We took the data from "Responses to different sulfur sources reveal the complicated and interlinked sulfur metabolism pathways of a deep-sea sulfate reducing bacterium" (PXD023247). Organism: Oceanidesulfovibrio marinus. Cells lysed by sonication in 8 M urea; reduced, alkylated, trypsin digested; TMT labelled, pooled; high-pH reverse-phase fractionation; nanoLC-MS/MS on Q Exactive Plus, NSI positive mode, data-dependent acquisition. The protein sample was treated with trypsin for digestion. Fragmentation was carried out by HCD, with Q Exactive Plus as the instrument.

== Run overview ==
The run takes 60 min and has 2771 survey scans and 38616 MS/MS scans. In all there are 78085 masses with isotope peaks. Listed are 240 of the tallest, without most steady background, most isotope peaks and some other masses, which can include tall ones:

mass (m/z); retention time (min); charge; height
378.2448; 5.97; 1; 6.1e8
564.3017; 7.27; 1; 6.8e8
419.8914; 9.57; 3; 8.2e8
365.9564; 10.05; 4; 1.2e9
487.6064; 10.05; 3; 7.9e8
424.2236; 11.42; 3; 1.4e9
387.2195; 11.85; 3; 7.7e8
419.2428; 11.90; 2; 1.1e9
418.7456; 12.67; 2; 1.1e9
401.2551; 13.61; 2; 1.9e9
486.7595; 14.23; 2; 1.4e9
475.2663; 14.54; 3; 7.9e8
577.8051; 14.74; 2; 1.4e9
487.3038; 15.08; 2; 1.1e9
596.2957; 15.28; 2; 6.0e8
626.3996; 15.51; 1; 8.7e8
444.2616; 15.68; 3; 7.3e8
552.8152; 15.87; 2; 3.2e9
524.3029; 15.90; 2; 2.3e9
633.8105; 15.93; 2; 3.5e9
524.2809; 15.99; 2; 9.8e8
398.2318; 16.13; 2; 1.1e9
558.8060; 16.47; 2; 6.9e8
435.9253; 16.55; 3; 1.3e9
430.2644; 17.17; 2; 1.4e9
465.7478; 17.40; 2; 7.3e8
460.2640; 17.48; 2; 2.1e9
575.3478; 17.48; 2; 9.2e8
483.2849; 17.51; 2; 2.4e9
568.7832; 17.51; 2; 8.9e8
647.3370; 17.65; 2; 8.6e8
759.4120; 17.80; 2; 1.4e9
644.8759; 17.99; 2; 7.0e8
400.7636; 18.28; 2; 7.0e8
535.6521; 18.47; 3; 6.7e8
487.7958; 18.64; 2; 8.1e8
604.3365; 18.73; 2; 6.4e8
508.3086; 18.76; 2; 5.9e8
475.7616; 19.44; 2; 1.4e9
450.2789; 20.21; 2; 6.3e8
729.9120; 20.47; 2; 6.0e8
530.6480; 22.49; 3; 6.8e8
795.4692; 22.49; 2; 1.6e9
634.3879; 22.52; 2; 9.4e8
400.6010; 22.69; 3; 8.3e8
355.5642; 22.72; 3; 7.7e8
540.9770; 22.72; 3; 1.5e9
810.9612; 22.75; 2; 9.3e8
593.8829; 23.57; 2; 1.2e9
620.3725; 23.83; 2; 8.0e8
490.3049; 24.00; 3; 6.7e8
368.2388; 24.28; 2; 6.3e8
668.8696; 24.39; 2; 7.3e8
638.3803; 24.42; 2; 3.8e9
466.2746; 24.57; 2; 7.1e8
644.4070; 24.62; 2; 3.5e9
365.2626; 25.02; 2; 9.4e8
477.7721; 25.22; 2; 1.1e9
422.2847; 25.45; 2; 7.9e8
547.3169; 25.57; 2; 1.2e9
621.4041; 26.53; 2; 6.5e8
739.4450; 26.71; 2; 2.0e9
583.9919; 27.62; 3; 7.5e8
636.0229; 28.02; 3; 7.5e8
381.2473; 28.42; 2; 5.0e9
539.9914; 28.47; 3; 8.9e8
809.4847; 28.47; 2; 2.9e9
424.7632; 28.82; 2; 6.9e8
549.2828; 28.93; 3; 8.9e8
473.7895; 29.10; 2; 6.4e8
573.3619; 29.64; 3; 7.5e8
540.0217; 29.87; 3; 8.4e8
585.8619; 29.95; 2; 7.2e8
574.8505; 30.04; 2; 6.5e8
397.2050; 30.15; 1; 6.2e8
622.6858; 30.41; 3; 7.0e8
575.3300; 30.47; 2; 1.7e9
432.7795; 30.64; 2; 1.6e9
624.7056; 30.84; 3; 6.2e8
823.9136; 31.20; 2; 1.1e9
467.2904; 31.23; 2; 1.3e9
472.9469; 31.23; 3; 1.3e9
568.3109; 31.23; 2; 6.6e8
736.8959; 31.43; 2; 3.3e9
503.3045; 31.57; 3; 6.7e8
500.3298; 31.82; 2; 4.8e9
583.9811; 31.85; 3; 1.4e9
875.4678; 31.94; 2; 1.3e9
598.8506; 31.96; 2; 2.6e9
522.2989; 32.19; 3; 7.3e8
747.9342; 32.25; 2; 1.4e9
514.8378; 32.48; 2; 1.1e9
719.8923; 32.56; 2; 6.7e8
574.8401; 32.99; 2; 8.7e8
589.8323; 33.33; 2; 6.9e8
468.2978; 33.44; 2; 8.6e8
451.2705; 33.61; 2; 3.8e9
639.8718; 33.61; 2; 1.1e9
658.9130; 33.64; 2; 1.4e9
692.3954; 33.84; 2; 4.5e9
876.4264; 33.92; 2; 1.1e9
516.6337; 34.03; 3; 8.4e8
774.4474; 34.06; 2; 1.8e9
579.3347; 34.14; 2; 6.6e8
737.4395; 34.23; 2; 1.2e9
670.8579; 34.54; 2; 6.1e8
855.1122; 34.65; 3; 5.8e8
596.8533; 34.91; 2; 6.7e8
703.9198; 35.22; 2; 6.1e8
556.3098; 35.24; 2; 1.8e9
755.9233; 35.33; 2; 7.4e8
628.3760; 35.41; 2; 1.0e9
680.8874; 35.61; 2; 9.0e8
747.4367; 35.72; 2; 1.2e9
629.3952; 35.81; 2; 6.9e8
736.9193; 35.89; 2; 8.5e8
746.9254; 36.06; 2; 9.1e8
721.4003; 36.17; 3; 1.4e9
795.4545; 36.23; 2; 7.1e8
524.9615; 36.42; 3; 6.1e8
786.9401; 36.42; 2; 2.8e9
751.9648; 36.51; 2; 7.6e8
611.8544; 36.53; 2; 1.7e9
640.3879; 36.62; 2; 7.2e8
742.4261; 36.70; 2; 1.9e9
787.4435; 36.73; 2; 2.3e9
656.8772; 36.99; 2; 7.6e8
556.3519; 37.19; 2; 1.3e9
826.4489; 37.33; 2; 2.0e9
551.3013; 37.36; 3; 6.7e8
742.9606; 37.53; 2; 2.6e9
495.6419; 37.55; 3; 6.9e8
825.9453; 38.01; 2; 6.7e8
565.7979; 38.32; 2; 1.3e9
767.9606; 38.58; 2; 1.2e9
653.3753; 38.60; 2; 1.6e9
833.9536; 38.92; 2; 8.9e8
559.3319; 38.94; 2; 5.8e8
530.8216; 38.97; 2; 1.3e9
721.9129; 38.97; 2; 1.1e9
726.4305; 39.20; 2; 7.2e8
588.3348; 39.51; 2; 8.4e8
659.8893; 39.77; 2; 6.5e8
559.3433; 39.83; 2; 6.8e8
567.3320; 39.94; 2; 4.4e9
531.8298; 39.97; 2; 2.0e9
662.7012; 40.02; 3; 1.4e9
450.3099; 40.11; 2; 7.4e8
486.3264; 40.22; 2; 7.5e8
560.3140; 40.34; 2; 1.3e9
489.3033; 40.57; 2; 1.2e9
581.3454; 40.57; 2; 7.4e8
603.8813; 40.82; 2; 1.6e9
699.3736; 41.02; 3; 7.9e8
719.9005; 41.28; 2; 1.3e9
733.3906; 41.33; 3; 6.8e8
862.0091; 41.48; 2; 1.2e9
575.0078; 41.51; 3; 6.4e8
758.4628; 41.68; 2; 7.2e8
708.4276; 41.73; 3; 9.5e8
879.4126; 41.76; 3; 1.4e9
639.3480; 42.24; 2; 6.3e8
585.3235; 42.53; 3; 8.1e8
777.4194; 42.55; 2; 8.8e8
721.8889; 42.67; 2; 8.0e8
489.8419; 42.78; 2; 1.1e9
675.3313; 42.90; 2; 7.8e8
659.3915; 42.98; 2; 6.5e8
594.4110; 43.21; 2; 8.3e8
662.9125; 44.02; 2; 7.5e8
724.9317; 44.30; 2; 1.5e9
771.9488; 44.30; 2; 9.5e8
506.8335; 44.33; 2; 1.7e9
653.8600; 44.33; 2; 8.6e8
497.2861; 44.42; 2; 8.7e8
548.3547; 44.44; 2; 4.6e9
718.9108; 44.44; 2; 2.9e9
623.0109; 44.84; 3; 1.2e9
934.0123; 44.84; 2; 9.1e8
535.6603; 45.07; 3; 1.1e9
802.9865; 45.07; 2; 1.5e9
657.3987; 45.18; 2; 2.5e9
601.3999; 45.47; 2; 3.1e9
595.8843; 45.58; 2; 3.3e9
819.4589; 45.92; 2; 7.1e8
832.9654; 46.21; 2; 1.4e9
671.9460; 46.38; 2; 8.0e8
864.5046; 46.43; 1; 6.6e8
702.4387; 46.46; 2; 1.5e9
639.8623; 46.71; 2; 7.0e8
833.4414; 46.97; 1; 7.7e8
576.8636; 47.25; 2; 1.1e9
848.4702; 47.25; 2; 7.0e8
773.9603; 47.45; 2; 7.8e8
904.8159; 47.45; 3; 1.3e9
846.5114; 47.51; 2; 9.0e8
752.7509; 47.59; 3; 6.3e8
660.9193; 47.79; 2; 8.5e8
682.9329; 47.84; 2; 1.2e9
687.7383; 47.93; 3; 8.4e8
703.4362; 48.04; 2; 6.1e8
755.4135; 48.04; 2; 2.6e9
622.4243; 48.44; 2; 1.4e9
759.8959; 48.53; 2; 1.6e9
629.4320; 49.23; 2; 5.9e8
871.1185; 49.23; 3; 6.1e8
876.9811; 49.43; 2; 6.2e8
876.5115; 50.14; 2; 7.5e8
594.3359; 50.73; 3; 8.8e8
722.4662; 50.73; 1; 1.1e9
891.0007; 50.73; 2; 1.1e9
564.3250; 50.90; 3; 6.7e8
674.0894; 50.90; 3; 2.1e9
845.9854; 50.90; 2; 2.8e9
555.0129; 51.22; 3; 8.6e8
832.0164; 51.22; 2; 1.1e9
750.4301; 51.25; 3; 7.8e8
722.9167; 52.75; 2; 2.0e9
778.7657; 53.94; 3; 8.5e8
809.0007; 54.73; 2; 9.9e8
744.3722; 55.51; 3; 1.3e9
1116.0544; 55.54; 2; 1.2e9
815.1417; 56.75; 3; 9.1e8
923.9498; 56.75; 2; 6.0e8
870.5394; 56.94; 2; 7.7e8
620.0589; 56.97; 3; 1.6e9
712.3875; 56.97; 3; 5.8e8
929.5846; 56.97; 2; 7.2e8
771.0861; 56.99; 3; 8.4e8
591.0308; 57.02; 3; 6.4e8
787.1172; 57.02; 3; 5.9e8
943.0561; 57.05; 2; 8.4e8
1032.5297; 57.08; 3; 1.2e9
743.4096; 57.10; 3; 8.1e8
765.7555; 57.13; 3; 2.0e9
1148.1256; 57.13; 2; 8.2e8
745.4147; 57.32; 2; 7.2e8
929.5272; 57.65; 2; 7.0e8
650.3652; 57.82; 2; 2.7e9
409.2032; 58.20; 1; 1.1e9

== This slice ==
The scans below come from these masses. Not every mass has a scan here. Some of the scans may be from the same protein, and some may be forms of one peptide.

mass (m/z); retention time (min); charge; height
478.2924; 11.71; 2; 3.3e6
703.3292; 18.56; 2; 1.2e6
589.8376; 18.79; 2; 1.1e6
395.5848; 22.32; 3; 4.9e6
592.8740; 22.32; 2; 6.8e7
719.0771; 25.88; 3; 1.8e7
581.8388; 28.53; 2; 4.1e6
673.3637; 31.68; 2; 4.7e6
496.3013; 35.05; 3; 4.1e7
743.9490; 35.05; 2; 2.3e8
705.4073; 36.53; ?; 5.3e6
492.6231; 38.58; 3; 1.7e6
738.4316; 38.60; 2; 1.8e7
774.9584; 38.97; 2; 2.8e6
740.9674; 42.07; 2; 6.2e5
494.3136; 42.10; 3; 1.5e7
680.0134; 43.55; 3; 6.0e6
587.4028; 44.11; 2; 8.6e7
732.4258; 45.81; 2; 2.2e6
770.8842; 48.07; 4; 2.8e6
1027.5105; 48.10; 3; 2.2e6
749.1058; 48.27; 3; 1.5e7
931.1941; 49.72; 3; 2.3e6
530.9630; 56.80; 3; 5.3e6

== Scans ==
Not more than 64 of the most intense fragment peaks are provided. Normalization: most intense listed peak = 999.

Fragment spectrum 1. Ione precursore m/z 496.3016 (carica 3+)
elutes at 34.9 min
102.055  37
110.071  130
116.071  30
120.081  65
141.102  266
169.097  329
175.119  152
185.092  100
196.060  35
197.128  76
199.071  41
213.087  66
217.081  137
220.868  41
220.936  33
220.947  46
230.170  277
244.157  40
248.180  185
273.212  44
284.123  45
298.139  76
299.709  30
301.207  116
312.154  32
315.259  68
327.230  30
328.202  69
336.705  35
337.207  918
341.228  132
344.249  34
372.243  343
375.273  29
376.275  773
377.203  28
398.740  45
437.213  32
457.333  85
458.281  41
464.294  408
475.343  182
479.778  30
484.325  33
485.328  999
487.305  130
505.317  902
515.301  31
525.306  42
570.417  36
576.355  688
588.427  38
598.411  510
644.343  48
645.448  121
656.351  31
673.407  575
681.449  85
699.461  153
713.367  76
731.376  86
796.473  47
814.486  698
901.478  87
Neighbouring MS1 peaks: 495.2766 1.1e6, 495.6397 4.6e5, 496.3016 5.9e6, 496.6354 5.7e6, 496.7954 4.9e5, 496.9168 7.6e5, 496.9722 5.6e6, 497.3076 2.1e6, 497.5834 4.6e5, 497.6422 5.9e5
Ions assigned: 376.275 is y1, 505.317 is y2, 576.355 is y3, 673.407 is y4, 337.207 is y4++, 301.207 is b1, 372.243 is b2, 485.328 is b3, 598.411 is b4, 699.461 is b5, 814.486 is b6, 487.305 is y2-H2O, 244.157 is y2-H2O++, 328.202 is y4-H2O++, 681.449 is b5-H2O, 796.473 is b6-H2O, 273.212 is a1, 344.249 is a2, 457.333 is a3, 570.417 is a4, 141.102 is int PA-CO, 169.097 is int PA, 185.092 is int DP-CO, 199.071 is int TD-H2O, 213.087 is int DP, 217.081 is int TD, 284.123 is int DPA, 298.139 is int PAE, 102.055 is Imm-E, 230.170 is cleaved tag
Best hit: [TMT6plex]-AALLTDPAEK[TMT6plex]
Probability: 99%
Source protein: Pyridoxamine 5'-phosphate oxidase family protein (E8L03_11725, A0ABX6NHM3)

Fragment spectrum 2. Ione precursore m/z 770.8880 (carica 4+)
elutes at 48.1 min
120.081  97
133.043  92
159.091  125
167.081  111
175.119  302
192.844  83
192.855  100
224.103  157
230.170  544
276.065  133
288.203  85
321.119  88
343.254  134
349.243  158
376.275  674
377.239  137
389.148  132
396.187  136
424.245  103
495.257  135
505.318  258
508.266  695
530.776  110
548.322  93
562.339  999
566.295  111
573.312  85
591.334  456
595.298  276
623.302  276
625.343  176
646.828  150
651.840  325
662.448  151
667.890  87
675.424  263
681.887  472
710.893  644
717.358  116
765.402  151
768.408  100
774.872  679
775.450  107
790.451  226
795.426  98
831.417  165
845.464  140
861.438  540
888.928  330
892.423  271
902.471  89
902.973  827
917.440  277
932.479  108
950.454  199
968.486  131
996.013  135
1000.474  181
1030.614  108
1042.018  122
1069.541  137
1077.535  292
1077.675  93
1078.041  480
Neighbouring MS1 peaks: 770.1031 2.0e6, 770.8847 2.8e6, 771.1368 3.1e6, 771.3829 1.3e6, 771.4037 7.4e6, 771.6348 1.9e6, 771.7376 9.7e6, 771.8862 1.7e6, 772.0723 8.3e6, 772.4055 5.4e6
Ions assigned: 376.275 is y1, 505.318 is y2, 562.339 is y3, 675.424 is y4, 790.451 is y5, 795.426 is b5, 932.479 is b6, 530.776 is b7++, 595.298 is b8++, 651.840 is b9++, 717.358 is b10++, 774.872 is b11++, 831.417 is b12++, 888.928 is b13++, 917.440 is b14++, 1000.474 is b16-H2O++, 389.148 is int IC[Carbamidomethyl]D, 133.043 is Imm-C(cam), 230.170 is cleaved tag
Best hit: [TMT6plex]-SYLMAHQELMDIDGPSIC[Carbamidomethyl]DLGEK[TMT6plex]
Probability: 99%
Source protein: Uncharacterized protein (E8L03_19445, A0ABX6NJX2)

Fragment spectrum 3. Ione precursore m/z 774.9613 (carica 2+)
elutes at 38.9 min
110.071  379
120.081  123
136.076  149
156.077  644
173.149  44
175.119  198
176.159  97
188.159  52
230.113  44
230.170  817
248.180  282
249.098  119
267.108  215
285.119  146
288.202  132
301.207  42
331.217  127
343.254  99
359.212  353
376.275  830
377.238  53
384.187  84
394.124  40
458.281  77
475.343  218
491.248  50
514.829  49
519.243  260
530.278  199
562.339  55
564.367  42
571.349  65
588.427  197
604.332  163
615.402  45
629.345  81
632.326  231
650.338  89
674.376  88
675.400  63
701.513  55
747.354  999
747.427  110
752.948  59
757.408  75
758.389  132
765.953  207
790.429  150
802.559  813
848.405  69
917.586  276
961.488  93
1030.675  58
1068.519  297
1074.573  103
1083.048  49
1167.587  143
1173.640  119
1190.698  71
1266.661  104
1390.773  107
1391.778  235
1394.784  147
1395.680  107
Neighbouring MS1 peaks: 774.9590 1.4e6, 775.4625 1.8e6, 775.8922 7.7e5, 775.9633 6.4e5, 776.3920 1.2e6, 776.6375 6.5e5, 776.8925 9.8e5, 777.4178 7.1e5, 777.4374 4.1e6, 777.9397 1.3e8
Ions assigned: 376.275 is y1, 475.343 is y2, 588.427 is y3, 701.513 is y4, 802.559 is y5, 917.586 is y6, 1030.675 is y7, 1190.698 is y8, 359.212 is b1, 519.243 is b2, 632.326 is b3, 747.354 is b4, 848.405 is b5, 961.488 is b6, 1074.573 is b7, 1173.640 is b8, 331.217 is a1, 491.248 is a2, 604.332 is a3, 765.953 is p-H2O++, 230.170 is cleaved tag
Best hit: [TMT6plex]-EC[Carbamidomethyl]IN[Deamidated]TILVK[TMT6plex]
Probability: 99%
Source protein: Uncharacterized protein (E8L03_19445, A0ABX6NJX2)

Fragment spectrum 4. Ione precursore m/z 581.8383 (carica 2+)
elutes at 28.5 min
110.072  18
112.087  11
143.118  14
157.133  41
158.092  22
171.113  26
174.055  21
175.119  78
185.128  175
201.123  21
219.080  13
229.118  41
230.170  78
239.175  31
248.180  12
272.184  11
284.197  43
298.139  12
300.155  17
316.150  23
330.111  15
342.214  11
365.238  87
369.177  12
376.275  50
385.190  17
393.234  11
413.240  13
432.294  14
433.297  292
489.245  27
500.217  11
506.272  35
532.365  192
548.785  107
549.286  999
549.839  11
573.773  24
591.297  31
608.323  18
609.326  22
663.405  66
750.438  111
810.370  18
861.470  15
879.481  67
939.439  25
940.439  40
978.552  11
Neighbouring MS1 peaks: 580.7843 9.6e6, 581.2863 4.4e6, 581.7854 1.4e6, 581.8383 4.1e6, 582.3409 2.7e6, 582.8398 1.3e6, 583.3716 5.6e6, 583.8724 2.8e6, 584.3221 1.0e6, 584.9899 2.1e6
Ions assigned: 376.275 is y1, 433.297 is y2, 532.365 is y3, 663.405 is y4, 750.438 is y5, 879.481 is y6, 978.552 is y7, 185.128 is b2, 284.197 is b3, 413.240 is b4, 861.470 is y6-H2O, 157.133 is a2, 298.139 is int VES-H2O, 300.155 is int AVE, 316.150 is int VES, 230.170 is cleaved tag
Best hit: IAVESMVGK[TMT6plex]
Probability: 99%
Source protein: Pyridoxamine 5'-phosphate oxidase family protein (E8L03_11725, A0ABX6NHM3)

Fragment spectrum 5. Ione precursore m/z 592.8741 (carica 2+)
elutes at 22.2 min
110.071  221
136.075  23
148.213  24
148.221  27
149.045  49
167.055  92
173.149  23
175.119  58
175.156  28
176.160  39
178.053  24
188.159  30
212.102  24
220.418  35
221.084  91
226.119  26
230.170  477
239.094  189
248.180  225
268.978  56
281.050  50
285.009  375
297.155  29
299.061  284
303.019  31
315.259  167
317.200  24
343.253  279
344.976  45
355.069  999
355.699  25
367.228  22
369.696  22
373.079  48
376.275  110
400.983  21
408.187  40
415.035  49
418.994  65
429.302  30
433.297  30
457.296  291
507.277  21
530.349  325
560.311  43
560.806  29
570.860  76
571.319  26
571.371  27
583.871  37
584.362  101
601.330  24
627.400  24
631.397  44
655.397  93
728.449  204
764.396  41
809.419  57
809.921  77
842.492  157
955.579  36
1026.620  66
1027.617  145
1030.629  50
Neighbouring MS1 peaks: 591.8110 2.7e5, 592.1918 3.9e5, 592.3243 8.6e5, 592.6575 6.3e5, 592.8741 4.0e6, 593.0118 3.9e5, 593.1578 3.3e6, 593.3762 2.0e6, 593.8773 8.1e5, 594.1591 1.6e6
Ions assigned: 376.275 is y1, 433.297 is y2, 530.349 is y3, 631.397 is y4, 728.449 is y5, 842.492 is y6, 343.253 is b1, 457.296 is b2, 655.397 is b4, 315.259 is a1, 429.302 is a2, 627.400 is a4, 583.871 is p-H2O++, 584.362 is p-NH3++, 230.170 is cleaved tag
Best hit: [TMT6plex]-INPTPGK[TMT6plex]
Probability: 99%
Source protein: Pyridoxamine 5'-phosphate oxidase family protein (E8L03_11725, A0ABX6NHM3)

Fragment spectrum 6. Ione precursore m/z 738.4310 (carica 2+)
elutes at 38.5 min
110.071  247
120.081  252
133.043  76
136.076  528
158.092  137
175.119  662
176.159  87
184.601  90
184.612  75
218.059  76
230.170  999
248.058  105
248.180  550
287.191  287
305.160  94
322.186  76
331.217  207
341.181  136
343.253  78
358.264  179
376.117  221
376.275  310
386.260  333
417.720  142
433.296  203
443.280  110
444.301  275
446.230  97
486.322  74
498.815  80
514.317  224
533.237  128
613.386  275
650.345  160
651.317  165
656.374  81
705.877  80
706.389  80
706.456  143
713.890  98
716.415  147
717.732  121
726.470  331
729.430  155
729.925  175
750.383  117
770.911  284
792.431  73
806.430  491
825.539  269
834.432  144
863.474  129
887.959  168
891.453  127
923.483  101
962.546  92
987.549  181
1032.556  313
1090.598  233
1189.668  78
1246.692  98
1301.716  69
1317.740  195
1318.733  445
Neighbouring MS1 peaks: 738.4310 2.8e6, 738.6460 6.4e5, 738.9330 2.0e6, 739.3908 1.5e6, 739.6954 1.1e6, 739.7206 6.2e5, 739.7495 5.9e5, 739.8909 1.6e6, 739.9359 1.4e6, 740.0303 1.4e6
Ions assigned: 175.119 is y1, 322.186 is y2, 651.317 is y6, 750.383 is y7, 863.474 is y8, 962.546 is y9, 1090.598 is y11, 1189.668 is y12, 287.191 is b1, 386.260 is b2, 443.280 is b3, 514.317 is b4, 613.386 is b5, 726.470 is b6, 825.539 is b7, 158.092 is y1-NH3, 305.160 is y2-NH3, 358.264 is a2, 486.322 is a4, 729.430 is p-H2O++, 120.081 is Imm-F, 230.170 is cleaved tag
Best hit: [TMT6plex]-GVGAVLVGGNTFR
Probability: 99%
Source protein: Riboflavin biosynthesis protein RibD (ribD, A0ABX6NDG7)

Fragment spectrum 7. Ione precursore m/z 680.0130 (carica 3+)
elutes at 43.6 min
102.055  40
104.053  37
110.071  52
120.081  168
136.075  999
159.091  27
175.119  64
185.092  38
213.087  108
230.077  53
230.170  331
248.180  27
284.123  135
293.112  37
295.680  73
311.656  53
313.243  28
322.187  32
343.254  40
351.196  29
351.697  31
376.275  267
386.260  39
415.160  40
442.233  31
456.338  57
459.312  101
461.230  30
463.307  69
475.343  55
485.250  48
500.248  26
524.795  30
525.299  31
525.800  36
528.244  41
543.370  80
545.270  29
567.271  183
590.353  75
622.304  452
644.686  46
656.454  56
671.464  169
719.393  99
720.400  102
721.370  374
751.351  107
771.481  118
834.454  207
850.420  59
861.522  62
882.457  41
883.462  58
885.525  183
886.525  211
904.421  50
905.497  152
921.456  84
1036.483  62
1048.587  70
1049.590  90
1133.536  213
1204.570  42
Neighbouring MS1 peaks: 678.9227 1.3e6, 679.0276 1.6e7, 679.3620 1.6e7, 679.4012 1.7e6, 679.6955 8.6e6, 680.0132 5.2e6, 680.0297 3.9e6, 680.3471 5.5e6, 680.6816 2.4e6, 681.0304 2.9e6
Ions assigned: 175.119 is y1, 322.187 is y2, 485.250 is y3, 311.656 is y4++, 751.351 is y5, 850.420 is y6, 921.456 is y7, 461.230 is y7++, 1036.483 is y8, 1133.536 is y9, 567.271 is y9++, 1204.570 is y10, 622.304 is b3, 721.370 is b4, 834.454 is b5, 905.497 is b6, 904.421 is y7-NH3, 185.092 is int PD-CO, 213.087 is int PD, 230.077 is int ND, 284.123 is int APD, 102.055 is Imm-E, 110.071 is Imm-H, 120.081 is Imm-F, 136.075 is Imm-Y, 230.170 is cleaved tag
Best hit: [TMT6plex]-YNDVLAPDAVEHYFR
Probability: 99%
Source protein: CRISPR-associated helicase/endonuclease Cas3 (DQK91_21330, A0A6P1ZAP1)

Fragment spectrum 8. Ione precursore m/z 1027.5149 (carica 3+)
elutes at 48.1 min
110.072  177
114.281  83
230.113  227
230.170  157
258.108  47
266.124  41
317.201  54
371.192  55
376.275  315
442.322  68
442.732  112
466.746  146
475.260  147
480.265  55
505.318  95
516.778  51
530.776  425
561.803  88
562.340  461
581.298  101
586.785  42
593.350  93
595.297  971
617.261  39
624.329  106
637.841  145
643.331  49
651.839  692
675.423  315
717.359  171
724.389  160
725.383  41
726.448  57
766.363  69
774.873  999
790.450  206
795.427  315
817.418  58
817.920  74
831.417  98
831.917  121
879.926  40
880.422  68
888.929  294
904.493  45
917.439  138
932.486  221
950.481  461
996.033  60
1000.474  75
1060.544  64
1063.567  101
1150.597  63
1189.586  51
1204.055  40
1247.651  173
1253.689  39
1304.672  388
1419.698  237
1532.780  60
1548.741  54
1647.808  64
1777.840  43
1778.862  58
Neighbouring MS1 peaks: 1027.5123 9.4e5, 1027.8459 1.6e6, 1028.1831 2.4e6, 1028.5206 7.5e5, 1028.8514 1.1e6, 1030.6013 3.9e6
Same neutral mass as scan 2, in a different charge state and at about the same time. Recurring here: that scan's b12++, b13++, b14++, y1, y2, y3, y4 and y5.
Ions assigned: 376.275 is y1, 505.318 is y2, 562.340 is y3, 675.423 is y4, 790.450 is y5, 950.481 is y6, 1063.567 is y7, 1150.597 is y8, 1247.651 is y9, 624.329 is y9++, 1304.672 is y10, 1419.698 is y11, 1532.780 is y12, 1647.808 is y13, 1778.862 is y14, 317.201 is b1, 480.265 is b2, 593.350 is b3, 724.389 is b4, 795.427 is b5, 932.486 is b6, 466.746 is b6++, 1060.544 is b7, 530.776 is b7++, 1189.586 is b8, 595.297 is b8++, 651.839 is b9++, 717.359 is b10++, 1548.741 is b11, 774.873 is b11++, 831.417 is b12++, 888.929 is b13++, 917.439 is b14++, 586.785 is b8-NH3++, 643.331 is b9-NH3++, 766.363 is b11-NH3++, 879.926 is b13-H2O++, 880.422 is b13-NH3++, 1000.474 is b16-H2O++, 904.493 is a6, 230.113 is int QE-CO, 258.108 is int QE, 266.124 is int HQ, 371.192 is int QEL, 110.072 is Imm-H, 230.170 is cleaved tag, 831.917 is b12++ 13C
Best hit: [TMT6plex]-SYLMAHQELMDIDGPSIC[Carbamidomethyl]DLGEK[TMT6plex]
Probability: 99%
Source protein: Uncharacterized protein (E8L03_19445, A0ABX6NJX2)

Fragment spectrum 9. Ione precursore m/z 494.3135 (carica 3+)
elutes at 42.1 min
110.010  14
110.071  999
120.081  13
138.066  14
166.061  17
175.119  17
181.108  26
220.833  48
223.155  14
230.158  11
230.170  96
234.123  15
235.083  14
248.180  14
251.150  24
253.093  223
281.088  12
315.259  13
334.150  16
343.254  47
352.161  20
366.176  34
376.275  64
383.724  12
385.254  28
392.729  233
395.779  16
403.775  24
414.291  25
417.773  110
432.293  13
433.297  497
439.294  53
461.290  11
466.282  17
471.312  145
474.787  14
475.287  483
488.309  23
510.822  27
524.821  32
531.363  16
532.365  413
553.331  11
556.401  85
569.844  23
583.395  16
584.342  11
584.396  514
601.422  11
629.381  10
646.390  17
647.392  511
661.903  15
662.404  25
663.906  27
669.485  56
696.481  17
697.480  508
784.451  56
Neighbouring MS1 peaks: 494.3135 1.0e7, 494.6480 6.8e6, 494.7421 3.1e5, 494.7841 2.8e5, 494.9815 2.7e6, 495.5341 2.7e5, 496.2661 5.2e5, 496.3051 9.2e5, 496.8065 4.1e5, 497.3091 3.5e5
Ions assigned: 376.275 is y1, 433.297 is y2, 532.365 is y3, 647.392 is y4, 784.451 is y5, 392.729 is y5++, 569.844 is y9++, 343.254 is b1, 414.291 is b2, 471.312 is b3, 584.396 is b4, 697.480 is b5, 417.773 is b6++, 475.287 is b7++, 524.821 is b8++, 553.331 is b9++, 629.381 is y4-H2O, 383.724 is y5-H2O++, 466.282 is b7-H2O++, 315.259 is a1, 556.401 is a4, 669.485 is a5, 488.309 is p-H2O+++, 223.155 is int LH-CO, 251.150 is int LH, 253.093 is int HD, 352.161 is int HDV, 366.176 is int LHD, 110.071 is Imm-H, 230.170 is cleaved tag
Best hit: [TMT6plex]-IAGLLHDVGK[TMT6plex]
Probability: 99%
Source protein: CRISPR-associated helicase/endonuclease Cas3 (DQK91_21330, A0A6P1ZAP1)

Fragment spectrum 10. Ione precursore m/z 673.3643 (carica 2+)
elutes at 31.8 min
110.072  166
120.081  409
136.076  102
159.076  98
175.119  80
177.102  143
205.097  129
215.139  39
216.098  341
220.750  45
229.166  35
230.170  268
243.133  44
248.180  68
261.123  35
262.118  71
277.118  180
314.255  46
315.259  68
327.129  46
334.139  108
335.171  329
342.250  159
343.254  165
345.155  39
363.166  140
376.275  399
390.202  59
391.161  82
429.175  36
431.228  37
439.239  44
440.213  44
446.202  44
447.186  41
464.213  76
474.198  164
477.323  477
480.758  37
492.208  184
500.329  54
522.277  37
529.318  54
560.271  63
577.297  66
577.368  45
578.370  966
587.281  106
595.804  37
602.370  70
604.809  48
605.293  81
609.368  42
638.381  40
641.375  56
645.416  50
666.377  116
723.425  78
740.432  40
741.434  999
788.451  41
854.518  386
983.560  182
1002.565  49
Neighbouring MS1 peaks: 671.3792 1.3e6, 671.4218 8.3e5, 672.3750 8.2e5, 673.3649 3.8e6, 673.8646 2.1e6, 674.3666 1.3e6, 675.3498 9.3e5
Ions assigned: 376.275 is y1, 477.323 is y2, 578.370 is y3, 741.434 is y4, 854.518 is y5, 983.560 is y6, 159.076 is b2, 216.098 is b3, 363.166 is b4, 492.208 is b5, 605.293 is b6, 723.425 is y4-H2O, 345.155 is b4-H2O, 474.198 is b5-H2O, 587.281 is b6-H2O, 335.171 is a4, 464.213 is a5, 577.297 is a6, 177.102 is int GF-CO, 205.097 is int GF, 215.139 is int EL-CO, 243.133 is int EL, 262.118 is int GGF, 277.118 is int FE, 334.139 is int GFE, 390.202 is int FEL, 391.161 is int GGFE, 120.081 is Imm-F, 136.076 is Imm-Y, 230.170 is cleaved tag
Best hit: TGGFELYTTK[TMT6plex]
Probability: 99%
Source protein: Uncharacterized protein (E8L03_19445, A0ABX6NJX2)

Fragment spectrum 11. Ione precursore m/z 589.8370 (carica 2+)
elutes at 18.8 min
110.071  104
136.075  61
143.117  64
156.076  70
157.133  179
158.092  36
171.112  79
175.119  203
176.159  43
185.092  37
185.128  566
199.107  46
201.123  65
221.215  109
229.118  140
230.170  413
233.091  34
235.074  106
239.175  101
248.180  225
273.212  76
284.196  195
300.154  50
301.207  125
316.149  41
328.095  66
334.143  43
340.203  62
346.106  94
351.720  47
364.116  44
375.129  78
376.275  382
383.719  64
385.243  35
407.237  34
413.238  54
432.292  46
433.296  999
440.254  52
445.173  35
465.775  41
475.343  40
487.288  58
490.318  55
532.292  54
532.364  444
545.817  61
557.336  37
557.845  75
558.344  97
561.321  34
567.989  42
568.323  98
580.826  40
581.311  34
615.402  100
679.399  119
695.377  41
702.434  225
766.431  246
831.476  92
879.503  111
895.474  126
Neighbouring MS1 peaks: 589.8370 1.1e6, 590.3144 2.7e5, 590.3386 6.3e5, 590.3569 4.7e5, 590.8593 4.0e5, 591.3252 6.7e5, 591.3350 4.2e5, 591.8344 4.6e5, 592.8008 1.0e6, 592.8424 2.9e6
Compared with scan 4, the neutral mass is about 16.00 Da heavier. Recurring here: that scan's b2, b3, b4, y1, y2 and y3. Moved by the same mass: scan 4's y4 to 679.399, y5 to 766.431, y6 to 895.474.
Ions assigned: 376.275 is y1, 433.296 is y2, 532.364 is y3, 679.399 is y4, 340.203 is y4++, 766.431 is y5, 383.719 is y5++, 895.474 is y6, 185.128 is b2, 284.196 is b3, 413.238 is b4, 615.402 is y4-CH4SO, 702.434 is y5-CH4SO, 351.720 is y5-CH4SO++, 831.476 is y6-CH4SO, 157.133 is a2, 385.243 is a4, 580.826 is p-H2O++, 143.117 is int AV-CO, 171.112 is int AV, 201.123 is int VE-CO, 229.118 is int VE, 235.074 is int SM[Oxidation], 300.154 is int AVE, 316.149 is int VES, 334.143 is int SM[Oxidation]V, 346.106 is int ESM[Oxidation]-H2O, 364.116 is int ESM[Oxidation], 230.170 is cleaved tag
Best hit: IAVESM[Oxidation]VGK[TMT6plex]
Probability: 99%
Source protein: Pyridoxamine 5'-phosphate oxidase family protein (E8L03_11725, A0ABX6NHM3)

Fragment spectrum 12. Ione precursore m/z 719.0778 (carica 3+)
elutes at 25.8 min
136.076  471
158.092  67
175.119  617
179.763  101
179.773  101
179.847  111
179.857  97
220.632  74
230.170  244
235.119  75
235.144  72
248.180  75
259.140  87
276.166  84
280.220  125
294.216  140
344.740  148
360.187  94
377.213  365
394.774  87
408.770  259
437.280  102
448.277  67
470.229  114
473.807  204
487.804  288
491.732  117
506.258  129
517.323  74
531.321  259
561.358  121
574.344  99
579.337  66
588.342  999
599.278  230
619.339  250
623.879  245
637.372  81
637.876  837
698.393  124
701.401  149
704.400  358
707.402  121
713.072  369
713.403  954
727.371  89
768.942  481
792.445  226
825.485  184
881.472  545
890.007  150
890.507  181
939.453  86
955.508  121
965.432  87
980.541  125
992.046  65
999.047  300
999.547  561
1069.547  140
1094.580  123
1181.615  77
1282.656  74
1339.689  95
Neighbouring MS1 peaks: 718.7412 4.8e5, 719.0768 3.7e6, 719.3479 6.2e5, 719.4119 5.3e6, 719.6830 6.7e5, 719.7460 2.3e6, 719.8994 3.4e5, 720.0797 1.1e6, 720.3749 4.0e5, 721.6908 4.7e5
Ions assigned: 175.119 is y1, 276.166 is y2, 377.213 is y3, 506.258 is y4, 619.339 is y5, 881.472 is y7, 980.541 is y8, 1094.580 is y9, 1181.615 is y10, 1282.656 is y11, 1339.689 is y12, 294.216 is b1++, 344.740 is b2++, 408.770 is b3++, 437.280 is b4++, 487.804 is b5++, 531.321 is b6++, 588.342 is b7++, 637.876 is b8++, 768.942 is b10++, 825.485 is b11++, 890.007 is b12++, 158.092 is y1-NH3, 259.140 is y2-NH3, 360.187 is y3-NH3, 579.337 is b7-H2O++, 713.072 is p-H2O+++, 713.403 is p-NH3+++, 136.076 is Imm-Y, 230.170 is cleaved tag, 890.507 is b12++ 13C
Best hit: [TMT6plex]-K[TMT6plex]TQGTSNVYVLETTR
Probability: 99%
Source protein: Uncharacterized protein (E8L03_19445, A0ABX6NJX2)

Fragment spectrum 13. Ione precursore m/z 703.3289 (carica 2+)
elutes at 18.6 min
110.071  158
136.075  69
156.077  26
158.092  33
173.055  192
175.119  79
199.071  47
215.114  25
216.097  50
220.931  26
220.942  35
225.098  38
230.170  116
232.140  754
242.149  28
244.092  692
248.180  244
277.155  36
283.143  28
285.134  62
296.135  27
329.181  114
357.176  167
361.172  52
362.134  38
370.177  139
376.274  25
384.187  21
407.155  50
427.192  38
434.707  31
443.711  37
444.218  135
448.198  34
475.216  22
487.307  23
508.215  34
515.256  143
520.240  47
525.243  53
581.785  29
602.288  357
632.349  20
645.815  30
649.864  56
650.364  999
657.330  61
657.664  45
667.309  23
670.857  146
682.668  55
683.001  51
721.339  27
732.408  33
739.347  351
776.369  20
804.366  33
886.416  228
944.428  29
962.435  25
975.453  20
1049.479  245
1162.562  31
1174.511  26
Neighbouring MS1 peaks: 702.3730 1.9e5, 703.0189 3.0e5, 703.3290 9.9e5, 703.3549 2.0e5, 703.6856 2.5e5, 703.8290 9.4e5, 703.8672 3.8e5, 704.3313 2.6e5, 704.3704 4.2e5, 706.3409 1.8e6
Ions assigned: 175.119 is y1, 232.140 is y2, 444.218 is y4, 515.256 is y5, 602.288 is y6, 739.347 is y7, 370.177 is y7++, 886.416 is y8, 443.711 is y8++, 1049.479 is y9, 525.243 is y9++, 1162.562 is y10, 581.785 is y10++, 645.815 is y12++, 173.055 is b2, 244.092 is b3, 357.176 is b4, 520.240 is b5, 667.309 is b6, 804.366 is b7, 962.435 is b9, 1174.511 is b11, 158.092 is y1-NH3, 215.114 is y2-NH3, 427.192 is y4-NH3, 721.339 is y7-H2O, 361.172 is y7-H2O++, 434.707 is y8-H2O++, 944.428 is b9-H2O, 216.097 is a3, 329.181 is a4, 776.369 is a7, 225.098 is int HS, 242.149 is int GAI, 277.155 is int IY, 285.134 is int FH, 296.135 is int HSA, 448.198 is int YFH, 110.071 is Imm-H, 136.075 is Imm-Y
Best hit: DGAIYFHSAPDGR
Probability: 99%
Source protein: Pyridoxamine 5'-phosphate oxidase family protein (E8L03_11725, A0ABX6NHM3)

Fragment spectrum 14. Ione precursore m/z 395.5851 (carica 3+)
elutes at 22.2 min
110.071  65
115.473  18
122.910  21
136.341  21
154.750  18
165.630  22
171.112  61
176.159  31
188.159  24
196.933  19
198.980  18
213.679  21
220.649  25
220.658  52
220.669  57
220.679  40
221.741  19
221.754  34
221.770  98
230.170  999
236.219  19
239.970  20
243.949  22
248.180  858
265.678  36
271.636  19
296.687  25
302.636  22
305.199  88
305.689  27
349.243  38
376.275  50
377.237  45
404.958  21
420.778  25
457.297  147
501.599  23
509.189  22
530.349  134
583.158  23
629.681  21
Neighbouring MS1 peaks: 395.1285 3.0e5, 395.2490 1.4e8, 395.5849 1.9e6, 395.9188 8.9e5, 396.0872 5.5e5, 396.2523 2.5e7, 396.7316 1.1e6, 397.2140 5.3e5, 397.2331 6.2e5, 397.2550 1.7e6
Same neutral mass as scan 5, at another charge and at about the same time. Recurring here: that scan's b2, y1 and y3.
Ions assigned: 376.275 is y1, 530.349 is y3, 265.678 is y3++, 457.297 is b2, 230.170 is cleaved tag
Best hit: [TMT6plex]-INPTPGK[TMT6plex]
Probability: 75%
Source protein: Pyridoxamine 5'-phosphate oxidase family protein (E8L03_11725, A0ABX6NHM3), if the peptide is right

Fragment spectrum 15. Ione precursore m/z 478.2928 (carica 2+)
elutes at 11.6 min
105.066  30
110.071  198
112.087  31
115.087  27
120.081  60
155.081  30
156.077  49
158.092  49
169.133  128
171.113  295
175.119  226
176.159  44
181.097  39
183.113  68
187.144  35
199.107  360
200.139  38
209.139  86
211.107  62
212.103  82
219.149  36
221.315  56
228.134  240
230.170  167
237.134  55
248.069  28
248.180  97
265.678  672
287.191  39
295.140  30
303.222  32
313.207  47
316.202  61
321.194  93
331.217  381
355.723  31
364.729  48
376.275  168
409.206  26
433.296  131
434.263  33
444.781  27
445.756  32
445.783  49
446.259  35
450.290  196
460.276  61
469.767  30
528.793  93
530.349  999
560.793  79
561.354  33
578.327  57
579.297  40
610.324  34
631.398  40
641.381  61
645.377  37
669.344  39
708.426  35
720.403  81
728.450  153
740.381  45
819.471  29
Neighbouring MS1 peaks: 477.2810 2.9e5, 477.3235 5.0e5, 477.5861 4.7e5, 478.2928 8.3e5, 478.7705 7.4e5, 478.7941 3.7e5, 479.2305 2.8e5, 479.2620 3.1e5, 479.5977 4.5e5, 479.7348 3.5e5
Compared with scan 5, this peptide measures about 229.16 Da lighter. Recurring here: that scan's y1, y2, y3, y4 and y5. Shifted by that mass: scan 5's b2 to 228.134.
Ions assigned: 376.275 is y1, 433.296 is y2, 530.349 is y3, 631.398 is y4, 316.202 is y4++, 728.450 is y5, 364.729 is y5++, 228.134 is b2, 355.723 is y5-H2O++, 211.107 is b2-NH3, 409.206 is b4-NH3, 200.139 is a2, 230.170 is cleaved tag
Best hit: INPTPGK[TMT6plex]
Probability: 98%
Source protein: Pyridoxamine 5'-phosphate oxidase family protein (E8L03_11725, A0ABX6NHM3)

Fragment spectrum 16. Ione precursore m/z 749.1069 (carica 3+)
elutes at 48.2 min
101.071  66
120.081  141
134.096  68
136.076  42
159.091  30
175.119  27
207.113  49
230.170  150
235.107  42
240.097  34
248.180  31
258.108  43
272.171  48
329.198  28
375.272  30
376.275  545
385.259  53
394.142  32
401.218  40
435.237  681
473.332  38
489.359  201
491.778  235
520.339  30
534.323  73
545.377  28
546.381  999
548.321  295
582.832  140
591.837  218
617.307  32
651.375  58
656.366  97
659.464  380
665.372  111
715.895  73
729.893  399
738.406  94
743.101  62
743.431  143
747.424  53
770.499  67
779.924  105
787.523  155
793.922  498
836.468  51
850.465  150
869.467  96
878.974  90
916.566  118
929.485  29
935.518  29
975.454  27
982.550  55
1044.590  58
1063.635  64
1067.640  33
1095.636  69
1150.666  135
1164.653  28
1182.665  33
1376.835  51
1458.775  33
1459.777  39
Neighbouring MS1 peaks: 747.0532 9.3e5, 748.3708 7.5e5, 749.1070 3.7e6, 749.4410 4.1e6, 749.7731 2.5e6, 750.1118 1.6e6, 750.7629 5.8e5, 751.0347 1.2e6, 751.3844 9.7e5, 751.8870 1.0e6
Ions assigned: 376.275 is y1, 489.359 is y2, 546.381 is y3, 659.464 is y4, 787.523 is y5, 916.566 is y6, 1063.635 is y7, 1150.666 is y8, 1376.835 is y10, 329.198 is b4++, 869.467 is b6, 435.237 is b6++, 982.550 is b7, 491.778 is b7++, 1095.636 is b8, 548.321 is b8++, 1182.665 is b9, 591.837 is b9++, 665.372 is b10++, 1458.775 is b11, 729.893 is b11++, 793.922 is b12++, 850.465 is b13++, 878.974 is b14++, 935.518 is b15++, 770.499 is y5-NH3, 1164.653 is b9-H2O, 582.832 is b9-H2O++, 656.366 is b10-H2O++, 1067.640 is a8, 743.101 is p-H2O+++, 743.431 is p-NH3+++, 207.113 is int SF-CO, 235.107 is int SF, 240.097 is int EQ-H2O, 258.108 is int EQ, 101.071 is Imm-Q, 120.081 is Imm-F, 230.170 is cleaved tag, 1459.777 is b11 13C
Best hit: [TMT6plex]-RSPSPDLISFEQLGLK[TMT6plex]
Probability: 99%
Source protein: Uncharacterized protein (E8L03_19445, A0ABX6NJX2)

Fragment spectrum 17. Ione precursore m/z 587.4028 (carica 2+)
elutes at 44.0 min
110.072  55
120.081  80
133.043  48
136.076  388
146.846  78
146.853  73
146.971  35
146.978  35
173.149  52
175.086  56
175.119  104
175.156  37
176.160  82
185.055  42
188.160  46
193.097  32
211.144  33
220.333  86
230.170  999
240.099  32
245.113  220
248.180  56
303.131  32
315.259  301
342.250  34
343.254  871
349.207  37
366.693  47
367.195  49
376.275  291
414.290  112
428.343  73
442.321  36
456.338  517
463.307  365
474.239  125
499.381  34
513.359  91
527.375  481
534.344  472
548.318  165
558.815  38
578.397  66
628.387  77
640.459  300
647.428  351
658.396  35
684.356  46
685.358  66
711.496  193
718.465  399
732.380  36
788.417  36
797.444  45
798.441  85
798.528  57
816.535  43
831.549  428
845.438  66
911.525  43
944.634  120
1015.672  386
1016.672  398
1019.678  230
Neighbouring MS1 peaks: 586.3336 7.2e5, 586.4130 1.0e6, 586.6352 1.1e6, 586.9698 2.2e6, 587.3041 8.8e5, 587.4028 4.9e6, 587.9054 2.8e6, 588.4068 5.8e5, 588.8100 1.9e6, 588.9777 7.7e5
Ions assigned: 376.275 is y1, 463.307 is y2, 534.344 is y3, 647.428 is y4, 718.465 is y5, 831.549 is y6, 343.254 is b1, 456.338 is b2, 527.375 is b3, 640.459 is b4, 711.496 is b5, 798.528 is b6, 315.259 is a1, 428.343 is a2, 499.381 is a3, 578.397 is p-H2O++, 230.170 is cleaved tag
Best hit: [TMT6plex]-LLALASK[TMT6plex]
Probability: 99%
Source protein: Cell division protein FtsZ (ftsZ, A0A6P1ZMH0)

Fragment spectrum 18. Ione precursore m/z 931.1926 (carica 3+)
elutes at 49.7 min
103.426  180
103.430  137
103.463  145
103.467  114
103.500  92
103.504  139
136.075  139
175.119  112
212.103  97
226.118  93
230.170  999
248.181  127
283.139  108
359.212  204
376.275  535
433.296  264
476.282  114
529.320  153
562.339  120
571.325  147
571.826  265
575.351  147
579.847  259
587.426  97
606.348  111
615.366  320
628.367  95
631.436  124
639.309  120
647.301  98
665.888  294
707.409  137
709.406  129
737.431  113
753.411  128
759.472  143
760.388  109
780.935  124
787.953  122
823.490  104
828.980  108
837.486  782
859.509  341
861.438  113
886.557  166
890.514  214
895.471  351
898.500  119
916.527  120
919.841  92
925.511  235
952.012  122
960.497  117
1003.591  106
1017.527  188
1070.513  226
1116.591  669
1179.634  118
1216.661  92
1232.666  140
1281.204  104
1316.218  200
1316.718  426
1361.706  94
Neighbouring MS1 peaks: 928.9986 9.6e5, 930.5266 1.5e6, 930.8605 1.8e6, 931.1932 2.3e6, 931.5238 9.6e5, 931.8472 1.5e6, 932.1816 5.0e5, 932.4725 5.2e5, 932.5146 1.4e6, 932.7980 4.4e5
Ions assigned: 376.275 is y1, 433.296 is y2, 562.339 is y3, 709.406 is y4, 737.431 is y8++, 787.953 is y9++, 359.212 is b1, 647.301 is b4, 760.388 is b5, 861.438 is b6, 960.497 is b7, 1017.527 is b8, 1116.591 is b9, 1316.718 is b11, 837.486 is b12++, 828.980 is b12-NH3++, 136.075 is Imm-Y, 230.170 is cleaved tag
Best hit: [TMT6plex]-EC[Carbamidomethyl]GALTVGVVTK[TMT6plex]PFYFEGK[TMT6plex] as its M+2 isotope
Probability: 99%
Source protein: Cell division protein FtsZ (ftsZ, A0A6P1ZMH0)

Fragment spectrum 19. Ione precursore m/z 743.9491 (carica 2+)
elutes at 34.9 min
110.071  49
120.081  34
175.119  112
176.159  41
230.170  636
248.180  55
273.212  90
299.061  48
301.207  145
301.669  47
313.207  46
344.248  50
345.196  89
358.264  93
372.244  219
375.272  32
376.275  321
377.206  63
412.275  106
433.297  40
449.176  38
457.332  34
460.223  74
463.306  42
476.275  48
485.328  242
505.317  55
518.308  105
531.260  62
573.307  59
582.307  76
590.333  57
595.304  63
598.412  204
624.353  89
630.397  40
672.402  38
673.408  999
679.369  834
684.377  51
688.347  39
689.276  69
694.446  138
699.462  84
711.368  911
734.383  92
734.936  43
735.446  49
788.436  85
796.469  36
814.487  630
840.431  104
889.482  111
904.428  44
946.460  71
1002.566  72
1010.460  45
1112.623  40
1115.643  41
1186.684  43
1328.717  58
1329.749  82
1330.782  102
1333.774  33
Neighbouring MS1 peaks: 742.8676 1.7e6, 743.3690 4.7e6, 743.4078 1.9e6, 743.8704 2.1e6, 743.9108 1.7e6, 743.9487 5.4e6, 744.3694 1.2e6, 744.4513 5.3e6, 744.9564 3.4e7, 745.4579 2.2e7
Same neutral mass as scan 1, in a different charge state and at about the same time. Recurring here: scan 1's b2, b3, b4, b5, b6, y1, y2 and y4.
Ions assigned: 376.275 is y1, 505.317 is y2, 673.408 is y4, 788.436 is y5, 889.482 is y6, 1002.566 is y7, 1115.643 is y8, 1186.684 is y9, 301.207 is b1, 372.244 is b2, 485.328 is b3, 598.412 is b4, 699.462 is b5, 814.487 is b6, 358.264 is y1-H2O, 796.469 is b6-H2O, 273.212 is a1, 344.248 is a2, 457.332 is a3, 734.936 is p-H2O++, 230.170 is cleaved tag
Best hit: [TMT6plex]-AALLTDPAEK[TMT6plex]
Probability: 99%
Source protein: Pyridoxamine 5'-phosphate oxidase family protein (E8L03_11725, A0ABX6NHM3)

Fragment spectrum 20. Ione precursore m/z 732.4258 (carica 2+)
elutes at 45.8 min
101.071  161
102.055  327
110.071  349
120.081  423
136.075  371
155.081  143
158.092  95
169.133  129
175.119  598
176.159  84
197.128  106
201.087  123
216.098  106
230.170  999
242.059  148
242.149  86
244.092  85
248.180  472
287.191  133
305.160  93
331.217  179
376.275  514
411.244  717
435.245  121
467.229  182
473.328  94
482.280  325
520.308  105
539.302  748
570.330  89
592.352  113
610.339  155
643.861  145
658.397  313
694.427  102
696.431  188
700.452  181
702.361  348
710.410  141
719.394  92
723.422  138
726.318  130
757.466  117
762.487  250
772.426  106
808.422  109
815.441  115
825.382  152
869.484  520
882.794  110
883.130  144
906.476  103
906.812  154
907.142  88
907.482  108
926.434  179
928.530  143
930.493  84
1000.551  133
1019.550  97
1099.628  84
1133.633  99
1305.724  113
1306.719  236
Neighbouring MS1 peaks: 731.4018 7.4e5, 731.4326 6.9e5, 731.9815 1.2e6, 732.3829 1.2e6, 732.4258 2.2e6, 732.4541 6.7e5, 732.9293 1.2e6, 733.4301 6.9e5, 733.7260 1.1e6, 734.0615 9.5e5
Ions assigned: 175.119 is y1, 762.487 is y6, 1133.633 is y10, 331.217 is b1, 702.361 is b5, 815.441 is b6, 928.530 is b7, 158.092 is y1-NH3, 305.160 is y2-NH3, 723.422 is p-H2O++, 101.071 is Imm-Q, 120.081 is Imm-F, 230.170 is cleaved tag
Best hit: [TMT6plex]-TAGQDLLLTFR
Probability: 99%
Source protein: Riboflavin biosynthesis protein RibD (ribD, A0ABX6NDG7)

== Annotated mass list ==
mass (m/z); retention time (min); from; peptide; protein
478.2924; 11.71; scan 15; INPTPGK[TMT6plex]; Pyridoxamine 5'-phosphate oxidase family protein (A0ABX6NHM3)
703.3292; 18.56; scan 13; DGAIYFHSAPDGR; Pyridoxamine 5'-phosphate oxidase family protein (A0ABX6NHM3)
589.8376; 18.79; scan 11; IAVESM[Oxidation]VGK[TMT6plex]; Pyridoxamine 5'-phosphate oxidase family protein (A0ABX6NHM3)
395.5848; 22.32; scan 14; [TMT6plex]-INPTPGK[TMT6plex] (uncertain); Pyridoxamine 5'-phosphate oxidase family protein (A0ABX6NHM3), if the peptide is right
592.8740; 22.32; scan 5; [TMT6plex]-INPTPGK[TMT6plex]; Pyridoxamine 5'-phosphate oxidase family protein (A0ABX6NHM3)
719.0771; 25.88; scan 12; [TMT6plex]-K[TMT6plex]TQGTSNVYVLETTR; Uncharacterized protein (A0ABX6NJX2)
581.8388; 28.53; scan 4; IAVESMVGK[TMT6plex]; Pyridoxamine 5'-phosphate oxidase family protein (A0ABX6NHM3)
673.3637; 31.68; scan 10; TGGFELYTTK[TMT6plex]; Uncharacterized protein (A0ABX6NJX2)
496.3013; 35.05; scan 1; [TMT6plex]-AALLTDPAEK[TMT6plex]; Pyridoxamine 5'-phosphate oxidase family protein (A0ABX6NHM3)
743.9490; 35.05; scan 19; [TMT6plex]-AALLTDPAEK[TMT6plex]; Pyridoxamine 5'-phosphate oxidase family protein (A0ABX6NHM3)
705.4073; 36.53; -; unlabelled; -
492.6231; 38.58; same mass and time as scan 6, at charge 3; [TMT6plex]-GVGAVLVGGNTFR; ribD
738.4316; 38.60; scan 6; [TMT6plex]-GVGAVLVGGNTFR; ribD
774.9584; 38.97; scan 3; [TMT6plex]-EC[Carbamidomethyl]IN[Deamidated]TILVK[TMT6plex]; Uncharacterized protein (A0ABX6NJX2)
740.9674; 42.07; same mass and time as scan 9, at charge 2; [TMT6plex]-IAGLLHDVGK[TMT6plex]; CRISPR-associated helicase/endonuclease Cas3 (A0A6P1ZAP1)
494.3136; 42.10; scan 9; [TMT6plex]-IAGLLHDVGK[TMT6plex]; CRISPR-associated helicase/endonuclease Cas3 (A0A6P1ZAP1)
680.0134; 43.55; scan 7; [TMT6plex]-YNDVLAPDAVEHYFR; CRISPR-associated helicase/endonuclease Cas3 (A0A6P1ZAP1)
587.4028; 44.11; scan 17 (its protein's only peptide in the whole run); [TMT6plex]-LLALASK[TMT6plex]; ftsZ (rests on one peptide)
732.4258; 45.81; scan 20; [TMT6plex]-TAGQDLLLTFR; ribD
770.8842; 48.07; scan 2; [TMT6plex]-SYLMAHQELMDIDGPSIC[Carbamidomethyl]DLGEK[TMT6plex]; Uncharacterized protein (A0ABX6NJX2)
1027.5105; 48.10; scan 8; [TMT6plex]-SYLMAHQELMDIDGPSIC[Carbamidomethyl]DLGEK[TMT6plex]; Uncharacterized protein (A0ABX6NJX2)
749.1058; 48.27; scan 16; [TMT6plex]-RSPSPDLISFEQLGLK[TMT6plex]; Uncharacterized protein (A0ABX6NJX2)
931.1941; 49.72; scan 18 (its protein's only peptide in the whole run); [TMT6plex]-EC[Carbamidomethyl]GALTVGVVTK[TMT6plex]PFYFEGK[TMT6plex] as its M+2 isotope; ftsZ (rests on one peptide)
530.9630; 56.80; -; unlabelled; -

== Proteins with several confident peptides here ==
- Scans 1, 4, 5, 11, 13, 15 and 19: 4 peptides of Pyridoxamine 5'-phosphate oxidase family protein (E8L03_11725, A0ABX6NHM3). These scans cover residues 47-59, 102-111 and 142-157 of its 159 residues. Scan 14 may belong here too.
- Scans 2, 3, 8, 10, 12 and 16: 5 peptides of Uncharacterized protein (E8L03_19445, A0ABX6NJX2). These scans cover residues 25-40, 58-72, 84-92, 140-149 and 259-281 of its 345 residues.
- Scans 6 and 20: 2 peptides of Riboflavin biosynthesis protein RibD (ribD, A0ABX6NDG7). These scans cover residues 213-225 and 387-397 of its 401 residues.
- Scans 7 and 9: 2 peptides of CRISPR-associated helicase/endonuclease Cas3 (DQK91_21330, A0A6P1ZAP1). These scans cover residues 46-55 and 594-608 of its 737 residues.
- Scans 17 and 18: 2 peptides of Cell division protein FtsZ (ftsZ, A0A6P1ZMH0). These scans cover residues 123-141 and 169-175 of its 434 residues.